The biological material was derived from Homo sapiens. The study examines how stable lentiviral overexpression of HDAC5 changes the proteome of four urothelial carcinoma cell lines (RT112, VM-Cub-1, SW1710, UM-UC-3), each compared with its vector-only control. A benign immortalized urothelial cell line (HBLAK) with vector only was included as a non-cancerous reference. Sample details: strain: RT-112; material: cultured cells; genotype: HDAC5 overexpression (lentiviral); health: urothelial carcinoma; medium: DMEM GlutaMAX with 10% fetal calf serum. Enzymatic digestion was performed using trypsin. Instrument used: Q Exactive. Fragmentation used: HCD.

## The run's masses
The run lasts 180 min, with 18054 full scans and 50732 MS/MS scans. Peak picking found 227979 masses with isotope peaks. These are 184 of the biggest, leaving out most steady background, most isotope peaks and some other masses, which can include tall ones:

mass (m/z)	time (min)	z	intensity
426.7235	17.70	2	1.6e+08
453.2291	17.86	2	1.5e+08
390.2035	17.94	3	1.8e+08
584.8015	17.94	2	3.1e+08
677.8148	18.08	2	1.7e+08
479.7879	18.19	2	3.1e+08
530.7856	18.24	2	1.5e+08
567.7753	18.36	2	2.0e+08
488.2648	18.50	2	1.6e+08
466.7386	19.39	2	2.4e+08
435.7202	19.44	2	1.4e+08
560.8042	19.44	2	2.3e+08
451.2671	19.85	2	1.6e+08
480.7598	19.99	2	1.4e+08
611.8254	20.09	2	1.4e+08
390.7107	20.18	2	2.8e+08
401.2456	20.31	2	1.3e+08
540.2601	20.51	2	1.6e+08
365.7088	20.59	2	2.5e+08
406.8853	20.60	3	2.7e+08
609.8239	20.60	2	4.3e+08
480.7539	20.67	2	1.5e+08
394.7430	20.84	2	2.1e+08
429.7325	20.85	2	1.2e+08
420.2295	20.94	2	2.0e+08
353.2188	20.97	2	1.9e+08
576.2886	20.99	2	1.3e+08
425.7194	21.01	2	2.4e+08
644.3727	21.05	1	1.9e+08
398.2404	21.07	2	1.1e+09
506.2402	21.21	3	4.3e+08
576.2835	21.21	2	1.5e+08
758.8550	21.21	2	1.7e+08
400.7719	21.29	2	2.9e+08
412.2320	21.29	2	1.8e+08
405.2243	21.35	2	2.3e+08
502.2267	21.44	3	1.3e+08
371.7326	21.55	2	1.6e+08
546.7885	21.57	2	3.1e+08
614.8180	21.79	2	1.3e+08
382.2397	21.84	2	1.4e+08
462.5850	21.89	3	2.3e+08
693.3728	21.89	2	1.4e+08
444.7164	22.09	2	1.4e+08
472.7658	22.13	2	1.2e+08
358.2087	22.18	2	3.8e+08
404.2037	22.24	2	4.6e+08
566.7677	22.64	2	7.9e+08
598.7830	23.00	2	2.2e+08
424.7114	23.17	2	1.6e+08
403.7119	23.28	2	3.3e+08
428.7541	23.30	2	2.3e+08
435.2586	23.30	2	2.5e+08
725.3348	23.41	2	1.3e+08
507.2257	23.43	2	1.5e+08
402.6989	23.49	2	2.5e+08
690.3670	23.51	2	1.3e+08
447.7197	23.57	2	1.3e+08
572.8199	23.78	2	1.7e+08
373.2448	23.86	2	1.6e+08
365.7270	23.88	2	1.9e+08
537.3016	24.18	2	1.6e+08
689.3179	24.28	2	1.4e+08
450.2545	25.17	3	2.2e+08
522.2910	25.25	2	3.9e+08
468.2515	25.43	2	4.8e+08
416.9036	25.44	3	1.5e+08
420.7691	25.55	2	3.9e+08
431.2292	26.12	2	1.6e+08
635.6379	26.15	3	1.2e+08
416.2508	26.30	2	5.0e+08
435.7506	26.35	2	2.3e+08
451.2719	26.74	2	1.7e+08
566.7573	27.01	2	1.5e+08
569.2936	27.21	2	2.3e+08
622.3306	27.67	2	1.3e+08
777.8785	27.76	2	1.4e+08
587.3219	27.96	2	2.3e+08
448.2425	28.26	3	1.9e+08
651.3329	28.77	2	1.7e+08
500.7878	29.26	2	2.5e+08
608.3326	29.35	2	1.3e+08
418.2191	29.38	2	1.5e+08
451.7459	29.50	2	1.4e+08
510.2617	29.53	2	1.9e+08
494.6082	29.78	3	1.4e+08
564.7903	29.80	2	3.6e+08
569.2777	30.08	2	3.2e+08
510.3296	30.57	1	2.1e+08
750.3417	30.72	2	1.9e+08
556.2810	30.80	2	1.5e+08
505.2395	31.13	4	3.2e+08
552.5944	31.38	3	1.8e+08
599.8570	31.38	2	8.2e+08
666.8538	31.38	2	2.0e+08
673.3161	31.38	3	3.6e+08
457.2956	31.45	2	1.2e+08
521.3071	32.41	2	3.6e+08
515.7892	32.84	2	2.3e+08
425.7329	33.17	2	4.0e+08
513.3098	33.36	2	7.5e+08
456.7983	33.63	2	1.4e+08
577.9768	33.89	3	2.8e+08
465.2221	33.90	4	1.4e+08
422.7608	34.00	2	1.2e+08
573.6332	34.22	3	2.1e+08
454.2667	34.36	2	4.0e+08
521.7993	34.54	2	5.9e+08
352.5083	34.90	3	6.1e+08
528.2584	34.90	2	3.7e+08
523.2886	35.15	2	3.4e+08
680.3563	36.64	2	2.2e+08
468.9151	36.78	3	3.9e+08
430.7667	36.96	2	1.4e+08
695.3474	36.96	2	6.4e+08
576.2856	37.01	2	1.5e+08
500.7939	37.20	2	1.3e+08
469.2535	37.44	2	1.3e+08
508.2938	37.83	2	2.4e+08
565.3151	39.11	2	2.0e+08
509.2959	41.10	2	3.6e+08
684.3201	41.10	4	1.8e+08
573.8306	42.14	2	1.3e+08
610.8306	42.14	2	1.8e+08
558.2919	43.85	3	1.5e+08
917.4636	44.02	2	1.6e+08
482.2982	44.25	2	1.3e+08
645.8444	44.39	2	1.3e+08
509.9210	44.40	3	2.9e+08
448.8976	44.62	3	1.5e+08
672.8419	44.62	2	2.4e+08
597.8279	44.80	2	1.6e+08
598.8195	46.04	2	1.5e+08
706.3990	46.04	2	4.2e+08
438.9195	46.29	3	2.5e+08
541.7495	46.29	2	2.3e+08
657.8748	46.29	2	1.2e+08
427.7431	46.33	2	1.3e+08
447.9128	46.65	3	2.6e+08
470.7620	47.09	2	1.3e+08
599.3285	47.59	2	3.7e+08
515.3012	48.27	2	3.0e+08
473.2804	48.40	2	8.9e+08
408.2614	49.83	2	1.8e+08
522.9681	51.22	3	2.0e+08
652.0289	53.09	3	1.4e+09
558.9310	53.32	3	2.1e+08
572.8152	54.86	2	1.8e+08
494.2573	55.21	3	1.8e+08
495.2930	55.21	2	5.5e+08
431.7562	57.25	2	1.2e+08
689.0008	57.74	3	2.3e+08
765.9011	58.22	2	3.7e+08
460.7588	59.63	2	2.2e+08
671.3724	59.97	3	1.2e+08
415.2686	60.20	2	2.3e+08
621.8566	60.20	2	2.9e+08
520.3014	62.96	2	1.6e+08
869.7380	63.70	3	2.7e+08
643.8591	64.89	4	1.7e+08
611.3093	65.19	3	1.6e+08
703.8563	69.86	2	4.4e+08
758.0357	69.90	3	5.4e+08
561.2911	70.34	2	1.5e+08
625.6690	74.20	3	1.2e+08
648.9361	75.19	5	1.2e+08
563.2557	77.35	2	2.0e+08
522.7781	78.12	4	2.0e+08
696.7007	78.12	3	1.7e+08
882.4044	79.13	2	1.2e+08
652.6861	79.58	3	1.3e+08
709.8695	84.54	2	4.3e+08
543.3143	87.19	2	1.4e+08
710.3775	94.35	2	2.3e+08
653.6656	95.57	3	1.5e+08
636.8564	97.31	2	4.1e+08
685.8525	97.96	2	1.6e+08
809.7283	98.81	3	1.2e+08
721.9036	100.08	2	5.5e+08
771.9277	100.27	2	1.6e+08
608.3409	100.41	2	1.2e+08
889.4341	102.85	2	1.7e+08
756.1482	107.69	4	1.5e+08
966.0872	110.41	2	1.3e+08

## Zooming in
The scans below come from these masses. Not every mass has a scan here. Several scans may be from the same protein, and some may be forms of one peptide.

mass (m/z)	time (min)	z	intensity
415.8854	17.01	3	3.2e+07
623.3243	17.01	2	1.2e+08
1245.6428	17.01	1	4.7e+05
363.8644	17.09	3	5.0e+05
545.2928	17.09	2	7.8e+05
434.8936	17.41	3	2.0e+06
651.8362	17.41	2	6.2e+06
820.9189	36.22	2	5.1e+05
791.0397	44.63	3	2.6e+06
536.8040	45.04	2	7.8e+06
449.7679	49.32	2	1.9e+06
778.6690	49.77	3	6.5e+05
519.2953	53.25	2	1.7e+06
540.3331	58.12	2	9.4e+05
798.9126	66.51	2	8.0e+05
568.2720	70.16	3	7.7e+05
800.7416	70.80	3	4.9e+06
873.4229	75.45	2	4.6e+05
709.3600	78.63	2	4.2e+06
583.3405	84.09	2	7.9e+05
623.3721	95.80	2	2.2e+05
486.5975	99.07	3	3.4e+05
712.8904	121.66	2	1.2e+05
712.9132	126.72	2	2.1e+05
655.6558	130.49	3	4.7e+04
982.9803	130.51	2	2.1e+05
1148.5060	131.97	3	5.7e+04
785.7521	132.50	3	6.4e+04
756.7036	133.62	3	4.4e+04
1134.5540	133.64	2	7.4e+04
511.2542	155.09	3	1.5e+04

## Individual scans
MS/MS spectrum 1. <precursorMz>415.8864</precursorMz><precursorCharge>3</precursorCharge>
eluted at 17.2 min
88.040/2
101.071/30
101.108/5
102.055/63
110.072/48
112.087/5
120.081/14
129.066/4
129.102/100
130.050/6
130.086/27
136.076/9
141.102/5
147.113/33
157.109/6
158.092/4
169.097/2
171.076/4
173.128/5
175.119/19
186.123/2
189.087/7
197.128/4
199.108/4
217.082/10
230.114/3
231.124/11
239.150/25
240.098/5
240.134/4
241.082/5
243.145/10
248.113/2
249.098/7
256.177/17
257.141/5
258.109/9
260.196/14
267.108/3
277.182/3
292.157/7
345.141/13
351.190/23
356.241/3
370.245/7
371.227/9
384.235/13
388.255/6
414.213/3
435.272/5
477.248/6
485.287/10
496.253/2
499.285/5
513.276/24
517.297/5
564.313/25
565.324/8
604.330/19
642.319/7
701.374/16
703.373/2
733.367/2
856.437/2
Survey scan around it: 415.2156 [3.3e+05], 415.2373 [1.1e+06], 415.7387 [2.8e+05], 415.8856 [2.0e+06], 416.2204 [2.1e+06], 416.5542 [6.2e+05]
Top candidate: VRQEESEQIK
Confidence: 99%
Peak assignments:
mz,ion
101.071,imm Q
101.108,imm K
102.055,imm E
112.087,imm R-NH3
120.081,b2-NH3(2+)
129.102,y1-H2O
130.086,y1-NH3
147.113,y1
239.150,b2-NH3
256.177,b2
257.141,b4(2+)
260.196,y2
345.141,int(SEQ)
356.241,a3
370.245,y3-H2O
371.227,y3-NH3
384.235,b3
388.255,y3
496.253,b4-NH3
499.285,y4-H2O
513.276,b4
517.297,y4
604.330,y5
642.319,b5
733.367,y6

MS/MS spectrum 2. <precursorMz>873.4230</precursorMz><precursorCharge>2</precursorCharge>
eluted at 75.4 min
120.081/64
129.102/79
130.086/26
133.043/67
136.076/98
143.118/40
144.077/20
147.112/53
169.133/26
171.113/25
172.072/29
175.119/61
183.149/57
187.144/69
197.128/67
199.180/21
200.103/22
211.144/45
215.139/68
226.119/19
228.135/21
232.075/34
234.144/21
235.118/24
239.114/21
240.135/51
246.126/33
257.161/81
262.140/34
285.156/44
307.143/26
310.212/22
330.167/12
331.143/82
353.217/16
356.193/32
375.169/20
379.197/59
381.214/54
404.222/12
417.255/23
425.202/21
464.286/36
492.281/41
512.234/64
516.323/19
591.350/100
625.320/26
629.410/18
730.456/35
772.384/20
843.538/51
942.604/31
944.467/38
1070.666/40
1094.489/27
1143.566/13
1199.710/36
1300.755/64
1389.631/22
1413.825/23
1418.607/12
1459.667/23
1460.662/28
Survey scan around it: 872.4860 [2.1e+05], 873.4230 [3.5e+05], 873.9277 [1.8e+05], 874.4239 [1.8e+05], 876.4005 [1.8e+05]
Top candidate: ITLDC(+57.02)AQATFISYDK
Confidence: 99%
Peak assignments:
mz,ion
120.081,imm F
129.102,y1-H2O
130.086,y1-NH3
133.043,imm C(cam)
136.076,imm Y
147.112,y1
187.144,a2
197.128,b2-H2O
215.139,b2
262.140,y2
310.212,b3-H2O
330.167,int(TLD)
425.202,y3
512.234,y4
625.320,y5
772.384,y6
944.467,y8
1143.566,y10
1418.607,y12

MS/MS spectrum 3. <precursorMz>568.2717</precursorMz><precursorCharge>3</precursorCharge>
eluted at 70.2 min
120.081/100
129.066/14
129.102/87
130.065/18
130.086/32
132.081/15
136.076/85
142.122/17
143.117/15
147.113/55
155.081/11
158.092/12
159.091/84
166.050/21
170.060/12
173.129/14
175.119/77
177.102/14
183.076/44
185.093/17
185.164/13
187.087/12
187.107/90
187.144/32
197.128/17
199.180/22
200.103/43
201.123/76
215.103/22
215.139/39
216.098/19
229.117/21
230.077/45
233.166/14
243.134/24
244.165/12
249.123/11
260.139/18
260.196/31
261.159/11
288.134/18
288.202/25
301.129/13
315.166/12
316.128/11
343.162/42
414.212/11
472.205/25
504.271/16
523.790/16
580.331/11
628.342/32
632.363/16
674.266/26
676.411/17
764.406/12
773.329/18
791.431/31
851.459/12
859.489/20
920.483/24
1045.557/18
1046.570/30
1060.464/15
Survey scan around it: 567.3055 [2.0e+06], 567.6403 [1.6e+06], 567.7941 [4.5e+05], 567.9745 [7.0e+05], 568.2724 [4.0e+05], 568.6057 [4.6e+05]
Top candidate: ITWEITWVSDHC(+57.02)R
Confidence: 99%
Peak assignments:
mz,ion
158.092,y1-NH3
159.091,imm W
175.119,y1
187.144,a2
197.128,b2-H2O
215.139,b2
472.205,y3
674.266,y5
773.329,y6
1060.464,y8

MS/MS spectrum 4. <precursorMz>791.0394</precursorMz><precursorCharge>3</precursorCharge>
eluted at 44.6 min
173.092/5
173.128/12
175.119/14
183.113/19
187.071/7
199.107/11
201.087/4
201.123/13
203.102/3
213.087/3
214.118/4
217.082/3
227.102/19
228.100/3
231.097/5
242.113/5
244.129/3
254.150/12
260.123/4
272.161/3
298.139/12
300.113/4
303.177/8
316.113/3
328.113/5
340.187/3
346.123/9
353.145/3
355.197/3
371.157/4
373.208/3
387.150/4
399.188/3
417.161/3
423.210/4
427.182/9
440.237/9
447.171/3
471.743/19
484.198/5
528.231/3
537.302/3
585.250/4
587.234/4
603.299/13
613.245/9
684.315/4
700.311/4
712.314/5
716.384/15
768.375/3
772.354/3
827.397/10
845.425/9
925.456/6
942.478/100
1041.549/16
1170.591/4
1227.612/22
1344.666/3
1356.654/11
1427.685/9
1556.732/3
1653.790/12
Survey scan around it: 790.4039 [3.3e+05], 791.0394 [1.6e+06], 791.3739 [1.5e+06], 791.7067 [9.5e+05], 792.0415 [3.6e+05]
Top candidate: ISATEDTPEAEGEVPELYHQR
Confidence: 99%
Peak assignments:
mz,ion
173.092,int(AT)
173.128,a2
175.119,y1
183.113,b2-H2O
187.071,int(EG)
199.107,int(TP)
201.087,int(EA)
201.123,b2
203.102,int(TE-CO)
213.087,int(TE-H2O)
217.082,int(DT)
227.102,int(PE)
231.097,int(TE)
242.113,int(SAT-H2O)
254.150,b3-H2O
260.123,int(SAT)
272.161,b3
298.139,int(PEA)
303.177,y2
316.113,int(EGE)
328.113,int(TED-H2O)
340.187,int(PEL)
346.123,int(TED)
355.197,b4-H2O
373.208,b4
387.150,int(EAEG)
399.188,int(TPEA)
417.161,int(ATED)
427.182,int(PEAE)
440.237,y3
447.171,int(TEDT)
471.743,y7(2+)
603.299,y4
613.245,int(PEAEGE)
700.311,b7-H2O
716.384,y5
827.397,y14(2+)
845.425,y6
925.456,y7-NH3
942.478,y7
1041.549,y8
1170.591,y9
1227.612,y10
1356.654,y11
1427.685,y12
1556.732,y13
1653.790,y14

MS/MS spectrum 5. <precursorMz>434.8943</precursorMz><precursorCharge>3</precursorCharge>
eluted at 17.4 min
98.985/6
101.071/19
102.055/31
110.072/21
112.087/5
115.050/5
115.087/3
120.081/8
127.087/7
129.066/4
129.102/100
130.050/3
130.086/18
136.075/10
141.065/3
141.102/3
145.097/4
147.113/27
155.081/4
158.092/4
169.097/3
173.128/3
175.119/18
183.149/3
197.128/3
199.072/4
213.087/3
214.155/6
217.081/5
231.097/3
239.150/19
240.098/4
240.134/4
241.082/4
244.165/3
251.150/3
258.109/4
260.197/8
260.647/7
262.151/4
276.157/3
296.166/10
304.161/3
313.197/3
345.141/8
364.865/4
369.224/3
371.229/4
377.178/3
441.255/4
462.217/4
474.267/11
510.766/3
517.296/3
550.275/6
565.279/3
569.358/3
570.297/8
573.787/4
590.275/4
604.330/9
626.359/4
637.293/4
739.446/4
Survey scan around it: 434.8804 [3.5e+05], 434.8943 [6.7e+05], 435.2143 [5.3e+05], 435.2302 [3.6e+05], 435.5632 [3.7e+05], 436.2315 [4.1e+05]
Relative to scan 1, the neutral mass is about 57.02 Da heavier. The peaks in common include that scan's y1, y2, y4 and y5. Shifted by that mass: that scan's b2 to 313.197, b3 to 441.255, b4 to 570.297.
Top candidate: (+57.02)-VRQEESEQIK
Confidence: 85%
Peak assignments:
mz,ion
101.071,imm Q
102.055,imm E
112.087,imm R-NH3
129.102,a1
130.086,y1-NH3
147.113,y1
260.197,y2
313.197,b2
345.141,int(SEQ)
371.229,y3-NH3
441.255,b3
517.296,y4
565.279,y9-NH3(2+)
570.297,b4
573.787,y9(2+)
604.330,y5

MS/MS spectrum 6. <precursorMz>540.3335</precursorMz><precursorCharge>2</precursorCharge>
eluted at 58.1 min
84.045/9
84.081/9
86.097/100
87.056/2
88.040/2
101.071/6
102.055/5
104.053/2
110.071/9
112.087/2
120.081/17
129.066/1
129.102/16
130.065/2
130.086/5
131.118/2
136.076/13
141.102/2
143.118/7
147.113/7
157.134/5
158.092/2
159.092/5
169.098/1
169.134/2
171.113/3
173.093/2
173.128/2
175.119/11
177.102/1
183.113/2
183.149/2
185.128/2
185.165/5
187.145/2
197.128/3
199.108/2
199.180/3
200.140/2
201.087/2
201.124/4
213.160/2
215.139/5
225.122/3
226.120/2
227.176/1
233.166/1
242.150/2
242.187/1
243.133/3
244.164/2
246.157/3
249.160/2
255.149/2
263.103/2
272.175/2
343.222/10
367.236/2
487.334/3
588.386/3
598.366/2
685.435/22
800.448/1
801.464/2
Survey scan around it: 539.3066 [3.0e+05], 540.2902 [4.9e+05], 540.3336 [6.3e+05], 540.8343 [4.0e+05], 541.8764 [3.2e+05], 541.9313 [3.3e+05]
Top candidate: (-17.03)-QLGLPTALKR
Confidence: 99%
Peak assignments:
mz,ion
84.045,a1
84.081,imm K-NH3
86.097,imm L/I
101.071,imm Q
112.087,imm R-NH3
143.118,int(LG-CO)
157.134,int(AL-CO)
158.092,y1-NH3
171.113,int(LG)
173.093,int(TA)
175.119,y1
185.128,int(AL)
197.128,a2
199.108,int(PT)
225.122,b2
242.187,int(LK)
343.222,y6(2+)
487.334,y4
588.386,y5
685.435,y6

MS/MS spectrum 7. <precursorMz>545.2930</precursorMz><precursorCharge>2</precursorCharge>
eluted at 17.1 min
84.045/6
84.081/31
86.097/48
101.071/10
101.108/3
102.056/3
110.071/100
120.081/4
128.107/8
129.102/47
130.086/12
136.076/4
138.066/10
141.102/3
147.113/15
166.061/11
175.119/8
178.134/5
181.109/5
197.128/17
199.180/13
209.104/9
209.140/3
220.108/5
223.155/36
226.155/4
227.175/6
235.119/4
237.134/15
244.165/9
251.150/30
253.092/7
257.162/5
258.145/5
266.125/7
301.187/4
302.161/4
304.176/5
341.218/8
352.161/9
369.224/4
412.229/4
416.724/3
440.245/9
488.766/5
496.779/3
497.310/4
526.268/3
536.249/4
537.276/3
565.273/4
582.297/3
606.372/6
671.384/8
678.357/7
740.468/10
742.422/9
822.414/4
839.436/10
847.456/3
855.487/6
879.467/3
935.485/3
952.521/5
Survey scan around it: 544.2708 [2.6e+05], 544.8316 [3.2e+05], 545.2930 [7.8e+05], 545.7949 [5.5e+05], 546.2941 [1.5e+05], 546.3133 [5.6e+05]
Top candidate: HLAELNHQK
Confidence: 99%
Peak assignments:
mz,ion
84.045,imm E-H2O
84.081,imm K-NH3
86.097,imm L/I
101.071,imm Q
101.108,imm K
102.056,imm E
110.071,imm H
129.102,y1-H2O
130.086,y1-NH3
147.113,y1
223.155,a2
251.150,b2
257.162,y2-H2O
258.145,y2-NH3
266.125,int(HQ)
304.176,b3-H2O
412.229,y3
526.268,y4
678.357,b6
822.414,y7-NH3
839.436,y7
935.485,y8-NH3
952.521,y8

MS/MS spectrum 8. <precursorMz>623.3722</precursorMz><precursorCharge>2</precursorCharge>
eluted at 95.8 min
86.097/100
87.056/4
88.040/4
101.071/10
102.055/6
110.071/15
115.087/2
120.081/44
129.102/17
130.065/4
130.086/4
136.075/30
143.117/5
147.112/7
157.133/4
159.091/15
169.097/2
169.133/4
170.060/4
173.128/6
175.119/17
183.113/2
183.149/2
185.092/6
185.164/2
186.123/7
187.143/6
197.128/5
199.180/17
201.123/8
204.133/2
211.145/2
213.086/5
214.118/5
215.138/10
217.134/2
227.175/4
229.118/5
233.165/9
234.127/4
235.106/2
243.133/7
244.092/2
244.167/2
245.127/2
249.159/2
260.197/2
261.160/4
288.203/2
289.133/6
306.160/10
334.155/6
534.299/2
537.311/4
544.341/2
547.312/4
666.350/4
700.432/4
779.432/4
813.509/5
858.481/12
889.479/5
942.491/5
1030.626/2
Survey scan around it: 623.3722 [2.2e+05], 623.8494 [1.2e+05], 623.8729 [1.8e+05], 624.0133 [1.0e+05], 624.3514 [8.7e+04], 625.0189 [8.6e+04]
Top candidate: WFVLGVGQVIK
Confidence: 99%
Peak assignments:
mz,ion
86.097,imm L/I
101.071,imm Q
120.081,imm F
129.102,y1-H2O
130.086,y1-NH3
147.112,y1
159.091,imm W
214.118,int(GVG)
260.197,y2
306.160,a2
334.155,b2
544.341,y5
700.432,y7
813.509,y8

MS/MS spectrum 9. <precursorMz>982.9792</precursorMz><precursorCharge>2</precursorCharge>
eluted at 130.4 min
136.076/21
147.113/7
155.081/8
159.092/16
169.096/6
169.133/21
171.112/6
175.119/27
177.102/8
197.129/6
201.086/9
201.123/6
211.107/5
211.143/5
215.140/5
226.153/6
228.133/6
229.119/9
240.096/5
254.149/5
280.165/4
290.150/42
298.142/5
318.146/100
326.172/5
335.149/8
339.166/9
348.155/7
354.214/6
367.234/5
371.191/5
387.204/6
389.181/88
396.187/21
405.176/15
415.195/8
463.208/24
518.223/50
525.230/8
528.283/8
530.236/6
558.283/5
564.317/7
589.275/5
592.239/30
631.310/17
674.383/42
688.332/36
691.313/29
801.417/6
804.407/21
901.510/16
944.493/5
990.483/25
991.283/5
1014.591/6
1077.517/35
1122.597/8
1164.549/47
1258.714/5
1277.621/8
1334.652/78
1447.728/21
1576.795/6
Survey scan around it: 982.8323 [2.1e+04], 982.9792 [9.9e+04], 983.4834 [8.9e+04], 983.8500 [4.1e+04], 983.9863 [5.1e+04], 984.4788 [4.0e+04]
Top candidate: (+42.01)-AGFAELGLSSWLVEQC(+57.02)R
Confidence: 99%
Peak assignments:
mz,ion
159.092,imm W
171.112,int(LG)
175.119,y1
201.086,int(AE)
201.123,int(LS)
211.107,int(VE-H2O)
229.119,int(VE)
290.150,a3
318.146,b3
335.149,y2
348.155,int(FAE)
371.191,int(AELG)
387.204,int(SWL)
389.181,b4
405.176,int(GFAE)
463.208,y3
518.223,b5
528.283,int(WLVE)
631.310,b6
688.332,b7
691.313,y5
801.417,b8
804.407,y6
990.483,y7
1077.517,y8
1164.549,y9
1277.621,y10
1334.652,y11
1447.728,y12
1576.795,y13

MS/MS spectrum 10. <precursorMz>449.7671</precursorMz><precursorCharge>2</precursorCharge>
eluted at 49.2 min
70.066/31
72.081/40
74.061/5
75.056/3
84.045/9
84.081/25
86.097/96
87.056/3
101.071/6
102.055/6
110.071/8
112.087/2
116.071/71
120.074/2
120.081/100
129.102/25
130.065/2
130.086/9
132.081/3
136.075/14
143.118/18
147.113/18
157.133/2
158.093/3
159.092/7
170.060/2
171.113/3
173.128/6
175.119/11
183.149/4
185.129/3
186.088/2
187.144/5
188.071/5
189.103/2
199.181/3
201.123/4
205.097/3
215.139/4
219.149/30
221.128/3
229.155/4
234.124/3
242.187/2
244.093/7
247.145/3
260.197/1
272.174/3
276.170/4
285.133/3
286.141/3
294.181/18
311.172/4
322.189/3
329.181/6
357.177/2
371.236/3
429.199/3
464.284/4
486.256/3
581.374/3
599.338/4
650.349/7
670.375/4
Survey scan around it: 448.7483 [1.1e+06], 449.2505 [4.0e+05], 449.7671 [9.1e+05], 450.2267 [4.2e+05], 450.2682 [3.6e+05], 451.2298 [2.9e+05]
Top candidate: KLEDIALP
Confidence: 99%
Peak assignments:
mz,ion
70.066,imm P
84.045,imm E-H2O
84.081,imm K-NH3
86.097,imm L/I
102.055,imm E
116.071,y1
229.155,y2
242.187,b2
429.199,int(EDIA)
486.256,b4
599.338,b5
670.375,b6

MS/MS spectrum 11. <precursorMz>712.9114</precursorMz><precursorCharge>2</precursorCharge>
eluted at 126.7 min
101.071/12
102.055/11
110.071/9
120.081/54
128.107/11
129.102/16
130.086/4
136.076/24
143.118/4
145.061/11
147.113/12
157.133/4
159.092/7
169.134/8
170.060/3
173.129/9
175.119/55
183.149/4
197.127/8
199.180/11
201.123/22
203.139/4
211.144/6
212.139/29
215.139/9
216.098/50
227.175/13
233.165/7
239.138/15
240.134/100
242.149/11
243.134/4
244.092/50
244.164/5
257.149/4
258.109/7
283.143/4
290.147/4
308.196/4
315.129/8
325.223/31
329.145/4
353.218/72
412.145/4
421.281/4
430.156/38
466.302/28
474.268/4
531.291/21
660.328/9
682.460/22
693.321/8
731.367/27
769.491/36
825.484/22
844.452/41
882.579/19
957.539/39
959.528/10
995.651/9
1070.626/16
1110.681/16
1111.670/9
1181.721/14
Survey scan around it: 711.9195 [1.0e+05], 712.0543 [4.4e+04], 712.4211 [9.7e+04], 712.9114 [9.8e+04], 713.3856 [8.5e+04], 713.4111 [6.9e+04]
Top candidate: (+57.02)-DAADLLSPLALLR
Confidence: 65%
Peak assignments:
mz,ion
145.061,a1
175.119,y1
216.098,a2
244.092,b2
258.109,int(AAD)
315.129,b3
412.145,b4-H2O
430.156,b4
682.460,y6
769.491,y7
882.579,y8
995.651,y9
1110.681,y10
1181.721,y11

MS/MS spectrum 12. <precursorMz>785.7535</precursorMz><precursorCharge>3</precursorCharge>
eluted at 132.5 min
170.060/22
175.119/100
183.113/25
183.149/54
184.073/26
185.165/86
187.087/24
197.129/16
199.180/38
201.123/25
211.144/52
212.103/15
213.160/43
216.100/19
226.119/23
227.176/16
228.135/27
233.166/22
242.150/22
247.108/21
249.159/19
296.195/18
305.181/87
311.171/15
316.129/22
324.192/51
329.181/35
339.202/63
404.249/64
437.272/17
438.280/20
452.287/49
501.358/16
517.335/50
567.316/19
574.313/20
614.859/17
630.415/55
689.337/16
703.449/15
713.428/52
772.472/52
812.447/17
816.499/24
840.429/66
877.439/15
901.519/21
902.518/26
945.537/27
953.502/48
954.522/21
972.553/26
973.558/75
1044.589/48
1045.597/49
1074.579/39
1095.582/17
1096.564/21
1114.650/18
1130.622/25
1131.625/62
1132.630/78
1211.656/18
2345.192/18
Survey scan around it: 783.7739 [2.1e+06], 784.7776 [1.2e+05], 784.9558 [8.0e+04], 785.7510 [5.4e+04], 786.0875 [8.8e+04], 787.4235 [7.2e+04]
Top candidate: LPLQIDC(+57.02)LAAWEEWLLVGTK
Confidence: 98%
Peak assignments:
mz,ion
183.149,a2
211.144,b2
305.181,y3
339.202,int(PLQ)
404.249,y4
452.287,b4
517.335,y5
567.316,int(PLQID)
630.415,y6
816.499,y7
840.429,b7
945.537,y8
953.502,b8
1074.579,y9
1095.582,b10

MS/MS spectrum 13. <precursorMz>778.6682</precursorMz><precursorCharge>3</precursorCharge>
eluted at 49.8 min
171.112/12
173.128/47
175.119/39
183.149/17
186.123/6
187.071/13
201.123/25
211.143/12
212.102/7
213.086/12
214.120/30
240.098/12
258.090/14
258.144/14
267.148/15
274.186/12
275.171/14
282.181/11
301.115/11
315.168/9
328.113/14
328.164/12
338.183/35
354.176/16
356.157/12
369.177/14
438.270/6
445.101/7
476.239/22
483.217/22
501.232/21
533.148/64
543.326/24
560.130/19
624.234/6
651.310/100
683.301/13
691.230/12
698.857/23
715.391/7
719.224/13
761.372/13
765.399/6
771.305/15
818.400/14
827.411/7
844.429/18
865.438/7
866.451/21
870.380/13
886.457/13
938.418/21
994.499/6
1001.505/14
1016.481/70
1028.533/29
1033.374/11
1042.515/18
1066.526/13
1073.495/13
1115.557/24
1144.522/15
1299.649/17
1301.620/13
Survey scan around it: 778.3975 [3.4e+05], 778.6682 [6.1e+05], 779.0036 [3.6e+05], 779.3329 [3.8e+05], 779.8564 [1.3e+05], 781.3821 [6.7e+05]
Top candidate: (+57.02)-VGTGEPC(+57.02)C(+57.02)DWVGDEGAGHFVK
Confidence: 35%
Peak assignments:
mz,ion
186.123,a2
214.120,b2
315.168,b3
354.176,b4-H2O
483.217,b5-H2O
501.232,b5
533.148,int(PC(+57.02)C(+57.02)D)
651.310,y12(2+)
715.391,y7
719.224,int(PC(+57.02)C(+57.02)DW)
827.411,y8-NH3
844.429,y8
1016.481,y10
1033.374,b9
1115.557,y11
1301.620,y12

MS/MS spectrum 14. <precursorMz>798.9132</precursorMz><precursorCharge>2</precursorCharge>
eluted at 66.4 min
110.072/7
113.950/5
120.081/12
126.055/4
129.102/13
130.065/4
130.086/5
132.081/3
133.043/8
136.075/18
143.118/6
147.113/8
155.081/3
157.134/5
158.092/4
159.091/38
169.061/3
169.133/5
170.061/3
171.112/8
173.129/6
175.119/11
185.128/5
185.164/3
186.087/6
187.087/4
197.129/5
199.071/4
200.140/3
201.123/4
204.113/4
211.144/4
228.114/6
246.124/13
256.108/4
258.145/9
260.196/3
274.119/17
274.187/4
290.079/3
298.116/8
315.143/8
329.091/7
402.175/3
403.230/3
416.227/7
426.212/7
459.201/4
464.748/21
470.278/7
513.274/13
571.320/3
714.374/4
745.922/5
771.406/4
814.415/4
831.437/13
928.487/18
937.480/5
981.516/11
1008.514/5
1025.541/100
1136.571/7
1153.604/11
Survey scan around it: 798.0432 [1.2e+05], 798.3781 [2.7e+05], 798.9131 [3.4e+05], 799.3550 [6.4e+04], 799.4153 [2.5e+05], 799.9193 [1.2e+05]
Top candidate: GLSWQPPPYTPTPR
Confidence: 99%
Peak assignments:
mz,ion
136.075,imm Y
143.118,a2
158.092,y1-NH3
159.091,imm W
171.112,b2
173.129,int(LS-CO)
175.119,y1
201.123,int(LS)
246.124,int(SW-CO)
256.108,int(SW-H2O)
258.145,b3
274.119,int(SW)
315.143,int(WQ)
402.175,int(SWQ)
426.212,b4-H2O
464.748,y8(2+)
513.274,y9(2+)
571.320,y5
814.415,y7-NH3
831.437,y7
928.487,y8
1008.514,y9-NH3
1025.541,y9
1136.571,y10-NH3
1153.604,y10

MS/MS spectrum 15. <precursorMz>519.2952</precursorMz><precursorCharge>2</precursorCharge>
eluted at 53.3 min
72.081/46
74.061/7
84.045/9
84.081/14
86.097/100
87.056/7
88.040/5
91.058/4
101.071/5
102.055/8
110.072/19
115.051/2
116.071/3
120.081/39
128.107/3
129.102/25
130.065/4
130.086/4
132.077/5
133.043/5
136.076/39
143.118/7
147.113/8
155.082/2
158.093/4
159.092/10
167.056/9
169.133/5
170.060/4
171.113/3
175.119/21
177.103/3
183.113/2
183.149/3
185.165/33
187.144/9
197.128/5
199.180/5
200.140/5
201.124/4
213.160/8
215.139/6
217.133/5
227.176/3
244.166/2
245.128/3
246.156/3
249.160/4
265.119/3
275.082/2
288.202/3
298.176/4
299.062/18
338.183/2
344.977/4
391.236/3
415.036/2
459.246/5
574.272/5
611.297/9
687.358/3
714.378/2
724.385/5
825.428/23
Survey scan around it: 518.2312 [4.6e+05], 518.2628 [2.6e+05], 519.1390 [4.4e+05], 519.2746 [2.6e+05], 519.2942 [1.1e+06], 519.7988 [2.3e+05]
Top candidate: VITLC(+57.02)LYR
Confidence: 99%
Peak assignments:
mz,ion
72.081,imm V
74.061,imm T
86.097,imm L/I
133.043,imm C(cam)
136.076,imm Y
158.093,y1-NH3
175.119,y1
185.165,a2
187.144,int(IT-CO)
197.128,int(IT-H2O)
213.160,b2
215.139,int(IT)
338.183,y2
611.297,y4
724.385,y5
825.428,y6

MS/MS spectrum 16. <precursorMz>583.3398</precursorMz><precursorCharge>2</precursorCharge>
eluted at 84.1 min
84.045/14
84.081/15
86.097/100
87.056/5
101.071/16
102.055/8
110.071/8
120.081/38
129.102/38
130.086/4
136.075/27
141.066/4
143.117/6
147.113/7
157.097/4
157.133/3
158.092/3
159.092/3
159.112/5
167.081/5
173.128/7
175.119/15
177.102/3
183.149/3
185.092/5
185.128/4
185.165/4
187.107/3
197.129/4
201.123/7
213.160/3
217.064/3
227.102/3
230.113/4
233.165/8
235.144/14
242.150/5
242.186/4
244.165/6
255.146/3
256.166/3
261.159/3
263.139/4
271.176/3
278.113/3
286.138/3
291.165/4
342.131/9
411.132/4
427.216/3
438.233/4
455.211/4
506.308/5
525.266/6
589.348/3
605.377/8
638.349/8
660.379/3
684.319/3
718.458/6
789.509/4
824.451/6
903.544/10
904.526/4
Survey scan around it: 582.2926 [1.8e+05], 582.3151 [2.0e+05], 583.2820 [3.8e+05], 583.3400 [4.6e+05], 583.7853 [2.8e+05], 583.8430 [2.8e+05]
Top candidate: VYNALVAFIR
Confidence: 99%
Peak assignments:
mz,ion
86.097,imm L/I
87.056,imm N
120.081,imm F
136.075,imm Y
157.133,int(AL-CO)
158.092,y1-NH3
175.119,y1
185.128,int(AL)
185.165,int(LV-CO)
213.160,int(LV)
233.165,int(FI-CO)
235.144,a2
261.159,int(FI)
263.139,b2
271.176,y2-NH3
278.113,int(YN)
506.308,y4
605.377,y5
660.379,b6
718.458,y6
789.509,y7
903.544,y8

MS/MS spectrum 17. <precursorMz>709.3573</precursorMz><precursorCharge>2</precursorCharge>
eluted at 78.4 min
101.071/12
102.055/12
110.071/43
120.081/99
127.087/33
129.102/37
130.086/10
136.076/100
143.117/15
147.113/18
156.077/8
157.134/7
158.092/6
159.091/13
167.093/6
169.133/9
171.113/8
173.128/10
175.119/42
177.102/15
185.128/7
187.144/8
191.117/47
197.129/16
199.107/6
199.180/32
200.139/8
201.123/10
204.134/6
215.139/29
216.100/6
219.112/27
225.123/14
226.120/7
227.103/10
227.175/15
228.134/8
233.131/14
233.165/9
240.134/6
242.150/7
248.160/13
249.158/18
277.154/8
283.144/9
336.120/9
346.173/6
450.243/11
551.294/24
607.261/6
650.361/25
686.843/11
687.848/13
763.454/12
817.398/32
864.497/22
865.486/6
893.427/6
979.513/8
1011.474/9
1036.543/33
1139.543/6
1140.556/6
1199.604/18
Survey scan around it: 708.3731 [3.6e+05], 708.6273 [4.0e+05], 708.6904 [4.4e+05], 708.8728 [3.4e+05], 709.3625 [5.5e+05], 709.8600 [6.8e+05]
Top candidate: AFYGDTLVTGFAR
Confidence: 99%
Peak assignments:
mz,ion
120.081,imm F
136.076,imm Y
158.092,y1-NH3
173.128,int(VT-CO)
175.119,y1
187.144,int(TL-CO)
191.117,a2
197.129,int(TL-H2O)
201.123,int(VT)
215.139,int(TL)
219.112,b2
336.120,int(YGD)
450.243,y4
551.294,y5
650.361,y6
864.497,y8
979.513,y9
1036.543,y10
1199.604,y11

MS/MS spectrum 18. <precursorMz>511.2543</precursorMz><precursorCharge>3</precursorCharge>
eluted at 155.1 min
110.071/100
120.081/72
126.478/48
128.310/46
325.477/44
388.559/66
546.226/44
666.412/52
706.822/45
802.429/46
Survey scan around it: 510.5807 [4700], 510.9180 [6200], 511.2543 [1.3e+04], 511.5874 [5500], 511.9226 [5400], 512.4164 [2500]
Top candidate: none found

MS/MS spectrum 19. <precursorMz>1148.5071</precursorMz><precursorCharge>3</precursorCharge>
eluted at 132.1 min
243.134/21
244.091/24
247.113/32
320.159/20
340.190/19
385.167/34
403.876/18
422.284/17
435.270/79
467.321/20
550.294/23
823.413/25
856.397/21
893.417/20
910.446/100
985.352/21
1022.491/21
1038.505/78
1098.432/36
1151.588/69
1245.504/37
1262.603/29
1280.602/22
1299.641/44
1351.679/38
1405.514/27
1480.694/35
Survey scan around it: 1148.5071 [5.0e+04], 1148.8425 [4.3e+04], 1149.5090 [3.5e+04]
Top candidate: C(+57.02)FQ(-17.03)QDDAHIFC(+57.02)TTDQLEAEIQSC(+57.02)LDFLR
Confidence: 20%
Lower-ranked matches: C(+57.02)FQQ(-17.03)DDAHIFC(+57.02)TTDQLEAEIQSC(+57.02)LDFLR - 20%
The doubt is over which residue is modified.
Peak assignments, taking the likeliest candidate:
mz,ion
243.134,int(LE)
244.091,int(QD)
435.270,y3
550.294,y4
823.413,y6
893.417,y7-NH3
910.446,y7
985.352,b8
1038.505,y8
1098.432,b9
1151.588,y9
1245.504,b10
1262.603,y10-H2O
1351.679,y11
1405.514,b11
1480.694,y12

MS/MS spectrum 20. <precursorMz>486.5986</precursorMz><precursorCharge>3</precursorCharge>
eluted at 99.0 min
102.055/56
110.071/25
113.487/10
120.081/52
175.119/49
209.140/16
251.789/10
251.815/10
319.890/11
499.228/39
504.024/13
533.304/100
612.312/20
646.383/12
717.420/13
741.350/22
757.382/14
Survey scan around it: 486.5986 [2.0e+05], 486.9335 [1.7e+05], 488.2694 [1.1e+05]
Top candidate: HVDFLEAISSALR
Confidence: 99%
Peak assignments:
mz,ion
102.055,imm E
110.071,imm H
120.081,imm F
175.119,y1
209.140,a2
499.228,b4
533.304,y5
612.312,b5
646.383,y6
717.420,y7
741.350,b6

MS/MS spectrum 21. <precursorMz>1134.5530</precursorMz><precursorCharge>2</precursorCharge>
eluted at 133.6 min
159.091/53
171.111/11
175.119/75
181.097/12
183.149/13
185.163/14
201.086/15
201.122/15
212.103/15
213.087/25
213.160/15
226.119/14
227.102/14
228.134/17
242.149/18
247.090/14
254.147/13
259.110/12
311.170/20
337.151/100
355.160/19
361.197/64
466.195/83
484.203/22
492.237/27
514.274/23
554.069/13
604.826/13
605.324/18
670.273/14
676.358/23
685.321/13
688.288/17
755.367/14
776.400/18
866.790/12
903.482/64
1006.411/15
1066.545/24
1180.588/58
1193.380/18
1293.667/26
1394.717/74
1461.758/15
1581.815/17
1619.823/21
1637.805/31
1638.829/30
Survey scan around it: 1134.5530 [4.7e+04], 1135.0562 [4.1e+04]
Top candidate: (-17.03)-QAATEFGWTLNYGGIALMWR
Confidence: 99%
Peak assignments:
mz,ion
159.091,imm W
171.111,int(GI)
175.119,y1
226.119,a3
228.134,int(LN)
242.149,int(GIA)
337.151,b4-H2O
355.160,b4
361.197,y2
466.195,b5-H2O
484.203,b5
492.237,y3
605.324,y4
670.273,b7-H2O
676.358,y5
688.288,b7
903.482,y8
1066.545,y9
1180.588,y10
1293.667,y11
1394.717,y12
1637.805,y14

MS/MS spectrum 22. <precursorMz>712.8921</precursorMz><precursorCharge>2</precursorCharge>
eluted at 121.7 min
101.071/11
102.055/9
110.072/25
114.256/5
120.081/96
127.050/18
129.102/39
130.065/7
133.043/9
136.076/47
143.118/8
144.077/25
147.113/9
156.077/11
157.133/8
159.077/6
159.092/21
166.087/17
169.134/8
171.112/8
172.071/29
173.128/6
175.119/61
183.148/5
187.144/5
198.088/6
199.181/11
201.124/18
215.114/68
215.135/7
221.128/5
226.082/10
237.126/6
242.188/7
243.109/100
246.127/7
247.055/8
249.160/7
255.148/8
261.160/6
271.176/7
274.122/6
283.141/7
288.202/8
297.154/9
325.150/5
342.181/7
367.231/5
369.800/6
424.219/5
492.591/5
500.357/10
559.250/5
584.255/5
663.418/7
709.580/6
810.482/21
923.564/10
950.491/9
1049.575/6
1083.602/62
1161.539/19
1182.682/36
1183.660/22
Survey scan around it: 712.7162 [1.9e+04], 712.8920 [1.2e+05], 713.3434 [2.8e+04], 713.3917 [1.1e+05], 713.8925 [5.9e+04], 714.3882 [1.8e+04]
Top candidate: (+57.02)-NAVC(+57.02)IFYLVLR
Confidence: 80%
Peak assignments:
mz,ion
120.081,imm F
133.043,imm C(cam)
136.076,imm Y
143.118,int(AV-CO)
144.077,a1
171.112,int(AV)
172.071,b1
175.119,y1
215.114,a2
226.082,b2-NH3
243.109,b2
246.127,int(C(+57.02)I-CO)
261.160,int(IF)
271.176,y2-NH3
274.122,int(C(+57.02)I)
288.202,y2
325.150,b3-NH3
342.181,b3
500.357,y4
584.255,int(C(+57.02)IFY)
663.418,y5
810.482,y6
923.564,y7
1083.602,y8
1182.682,y9

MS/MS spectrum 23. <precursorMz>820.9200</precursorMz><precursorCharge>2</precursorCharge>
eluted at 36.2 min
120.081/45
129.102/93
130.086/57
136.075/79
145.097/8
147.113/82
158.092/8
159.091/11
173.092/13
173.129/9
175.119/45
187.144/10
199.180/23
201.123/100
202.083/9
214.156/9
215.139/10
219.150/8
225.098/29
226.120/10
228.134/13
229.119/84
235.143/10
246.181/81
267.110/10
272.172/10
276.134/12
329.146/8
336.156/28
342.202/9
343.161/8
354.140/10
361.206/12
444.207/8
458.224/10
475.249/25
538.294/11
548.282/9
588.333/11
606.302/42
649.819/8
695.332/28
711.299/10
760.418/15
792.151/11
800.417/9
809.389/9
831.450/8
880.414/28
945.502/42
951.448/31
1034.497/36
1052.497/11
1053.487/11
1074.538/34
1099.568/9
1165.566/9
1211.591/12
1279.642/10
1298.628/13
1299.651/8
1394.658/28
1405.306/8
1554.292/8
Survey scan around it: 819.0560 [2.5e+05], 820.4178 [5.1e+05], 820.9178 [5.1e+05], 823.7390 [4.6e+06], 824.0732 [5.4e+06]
Top candidate: KVDSHQHQKMQFK
Confidence: 75%
Peak assignments:
mz,ion
120.081,imm F
129.102,y1-H2O
130.086,y1-NH3
147.113,y1
606.302,y9(2+)
649.819,y10(2+)
695.332,b6
1074.538,y8
1211.591,y9
1298.628,y10

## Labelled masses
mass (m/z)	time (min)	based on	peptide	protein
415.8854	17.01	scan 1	VRQEESEQIK	KRT7 (or a close relative)
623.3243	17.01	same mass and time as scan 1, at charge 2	VRQEESEQIK	KRT7 (or a close relative)
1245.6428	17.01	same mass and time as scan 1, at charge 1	VRQEESEQIK	KRT7 (or a close relative)
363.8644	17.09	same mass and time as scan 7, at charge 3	HLAELNHQK	PSAP
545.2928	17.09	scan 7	HLAELNHQK	PSAP
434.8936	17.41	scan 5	(+57.02)-VRQEESEQIK	KRT7 (or a close relative)
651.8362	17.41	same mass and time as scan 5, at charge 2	(+57.02)-VRQEESEQIK	KRT7 (or a close relative)
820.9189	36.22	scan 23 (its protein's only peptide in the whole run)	KVDSHQHQKMQFK (uncertain)	OTOP1, if the peptide is right (rests on one peptide)
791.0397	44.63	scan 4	ISATEDTPEAEGEVPELYHQR	KIFBP
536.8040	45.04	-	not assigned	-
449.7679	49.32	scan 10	KLEDIALP	STXBP2
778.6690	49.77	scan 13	(+57.02)-VGTGEPC(+57.02)C(+57.02)DWVGDEGAGHFVK (only a guess)	PGD, if the peptide is right
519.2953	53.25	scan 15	VITLC(+57.02)LYR	CPSF1
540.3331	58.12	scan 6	(-17.03)-QLGLPTALKR	MRTO4
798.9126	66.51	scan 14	GLSWQPPPYTPTPR	HUWE1
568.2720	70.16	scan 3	ITWEITWVSDHC(+57.02)R	FZD6
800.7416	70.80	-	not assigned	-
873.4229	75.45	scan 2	ITLDC(+57.02)AQATFISYDK	CPSF1
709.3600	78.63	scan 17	AFYGDTLVTGFAR	MCCC2
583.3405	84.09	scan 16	VYNALVAFIR	TARS2
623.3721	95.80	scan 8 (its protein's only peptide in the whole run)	WFVLGVGQVIK	FKBP7 (rests on one peptide)
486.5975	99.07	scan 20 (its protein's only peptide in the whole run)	HVDFLEAISSALR	HEATR3 (rests on one peptide)
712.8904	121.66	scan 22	(+57.02)-NAVC(+57.02)IFYLVLR (uncertain)	FDFT1, if the peptide is right
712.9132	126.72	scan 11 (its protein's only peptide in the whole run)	(+57.02)-DAADLLSPLALLR (uncertain)	MFSD10, if the peptide is right (rests on one peptide)
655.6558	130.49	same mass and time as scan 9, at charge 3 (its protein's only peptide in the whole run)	(+42.01)-AGFAELGLSSWLVEQC(+57.02)R	DDX49 (rests on one peptide)
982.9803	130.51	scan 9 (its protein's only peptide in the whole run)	(+42.01)-AGFAELGLSSWLVEQC(+57.02)R	DDX49 (rests on one peptide)
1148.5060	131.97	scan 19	C(+57.02)FQ(-17.03)QDDAHIFC(+57.02)TTDQLEAEIQSC(+57.02)LDFLR (only a guess)	TARS2, if the peptide is right
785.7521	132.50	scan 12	LPLQIDC(+57.02)LAAWEEWLLVGTK	VPS39
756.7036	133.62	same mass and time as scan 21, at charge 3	(-17.03)-QAATEFGWTLNYGGIALMWR	PGD
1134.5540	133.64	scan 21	(-17.03)-QAATEFGWTLNYGGIALMWR	PGD
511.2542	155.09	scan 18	not assigned	-

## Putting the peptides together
- Scans 2 and 15: 2 peptides of Cleavage and polyadenylation specificity factor subunit 1 (CPSF1, Q10570). These scans cover residues 320-334 and 695-702 of its 1443 residues.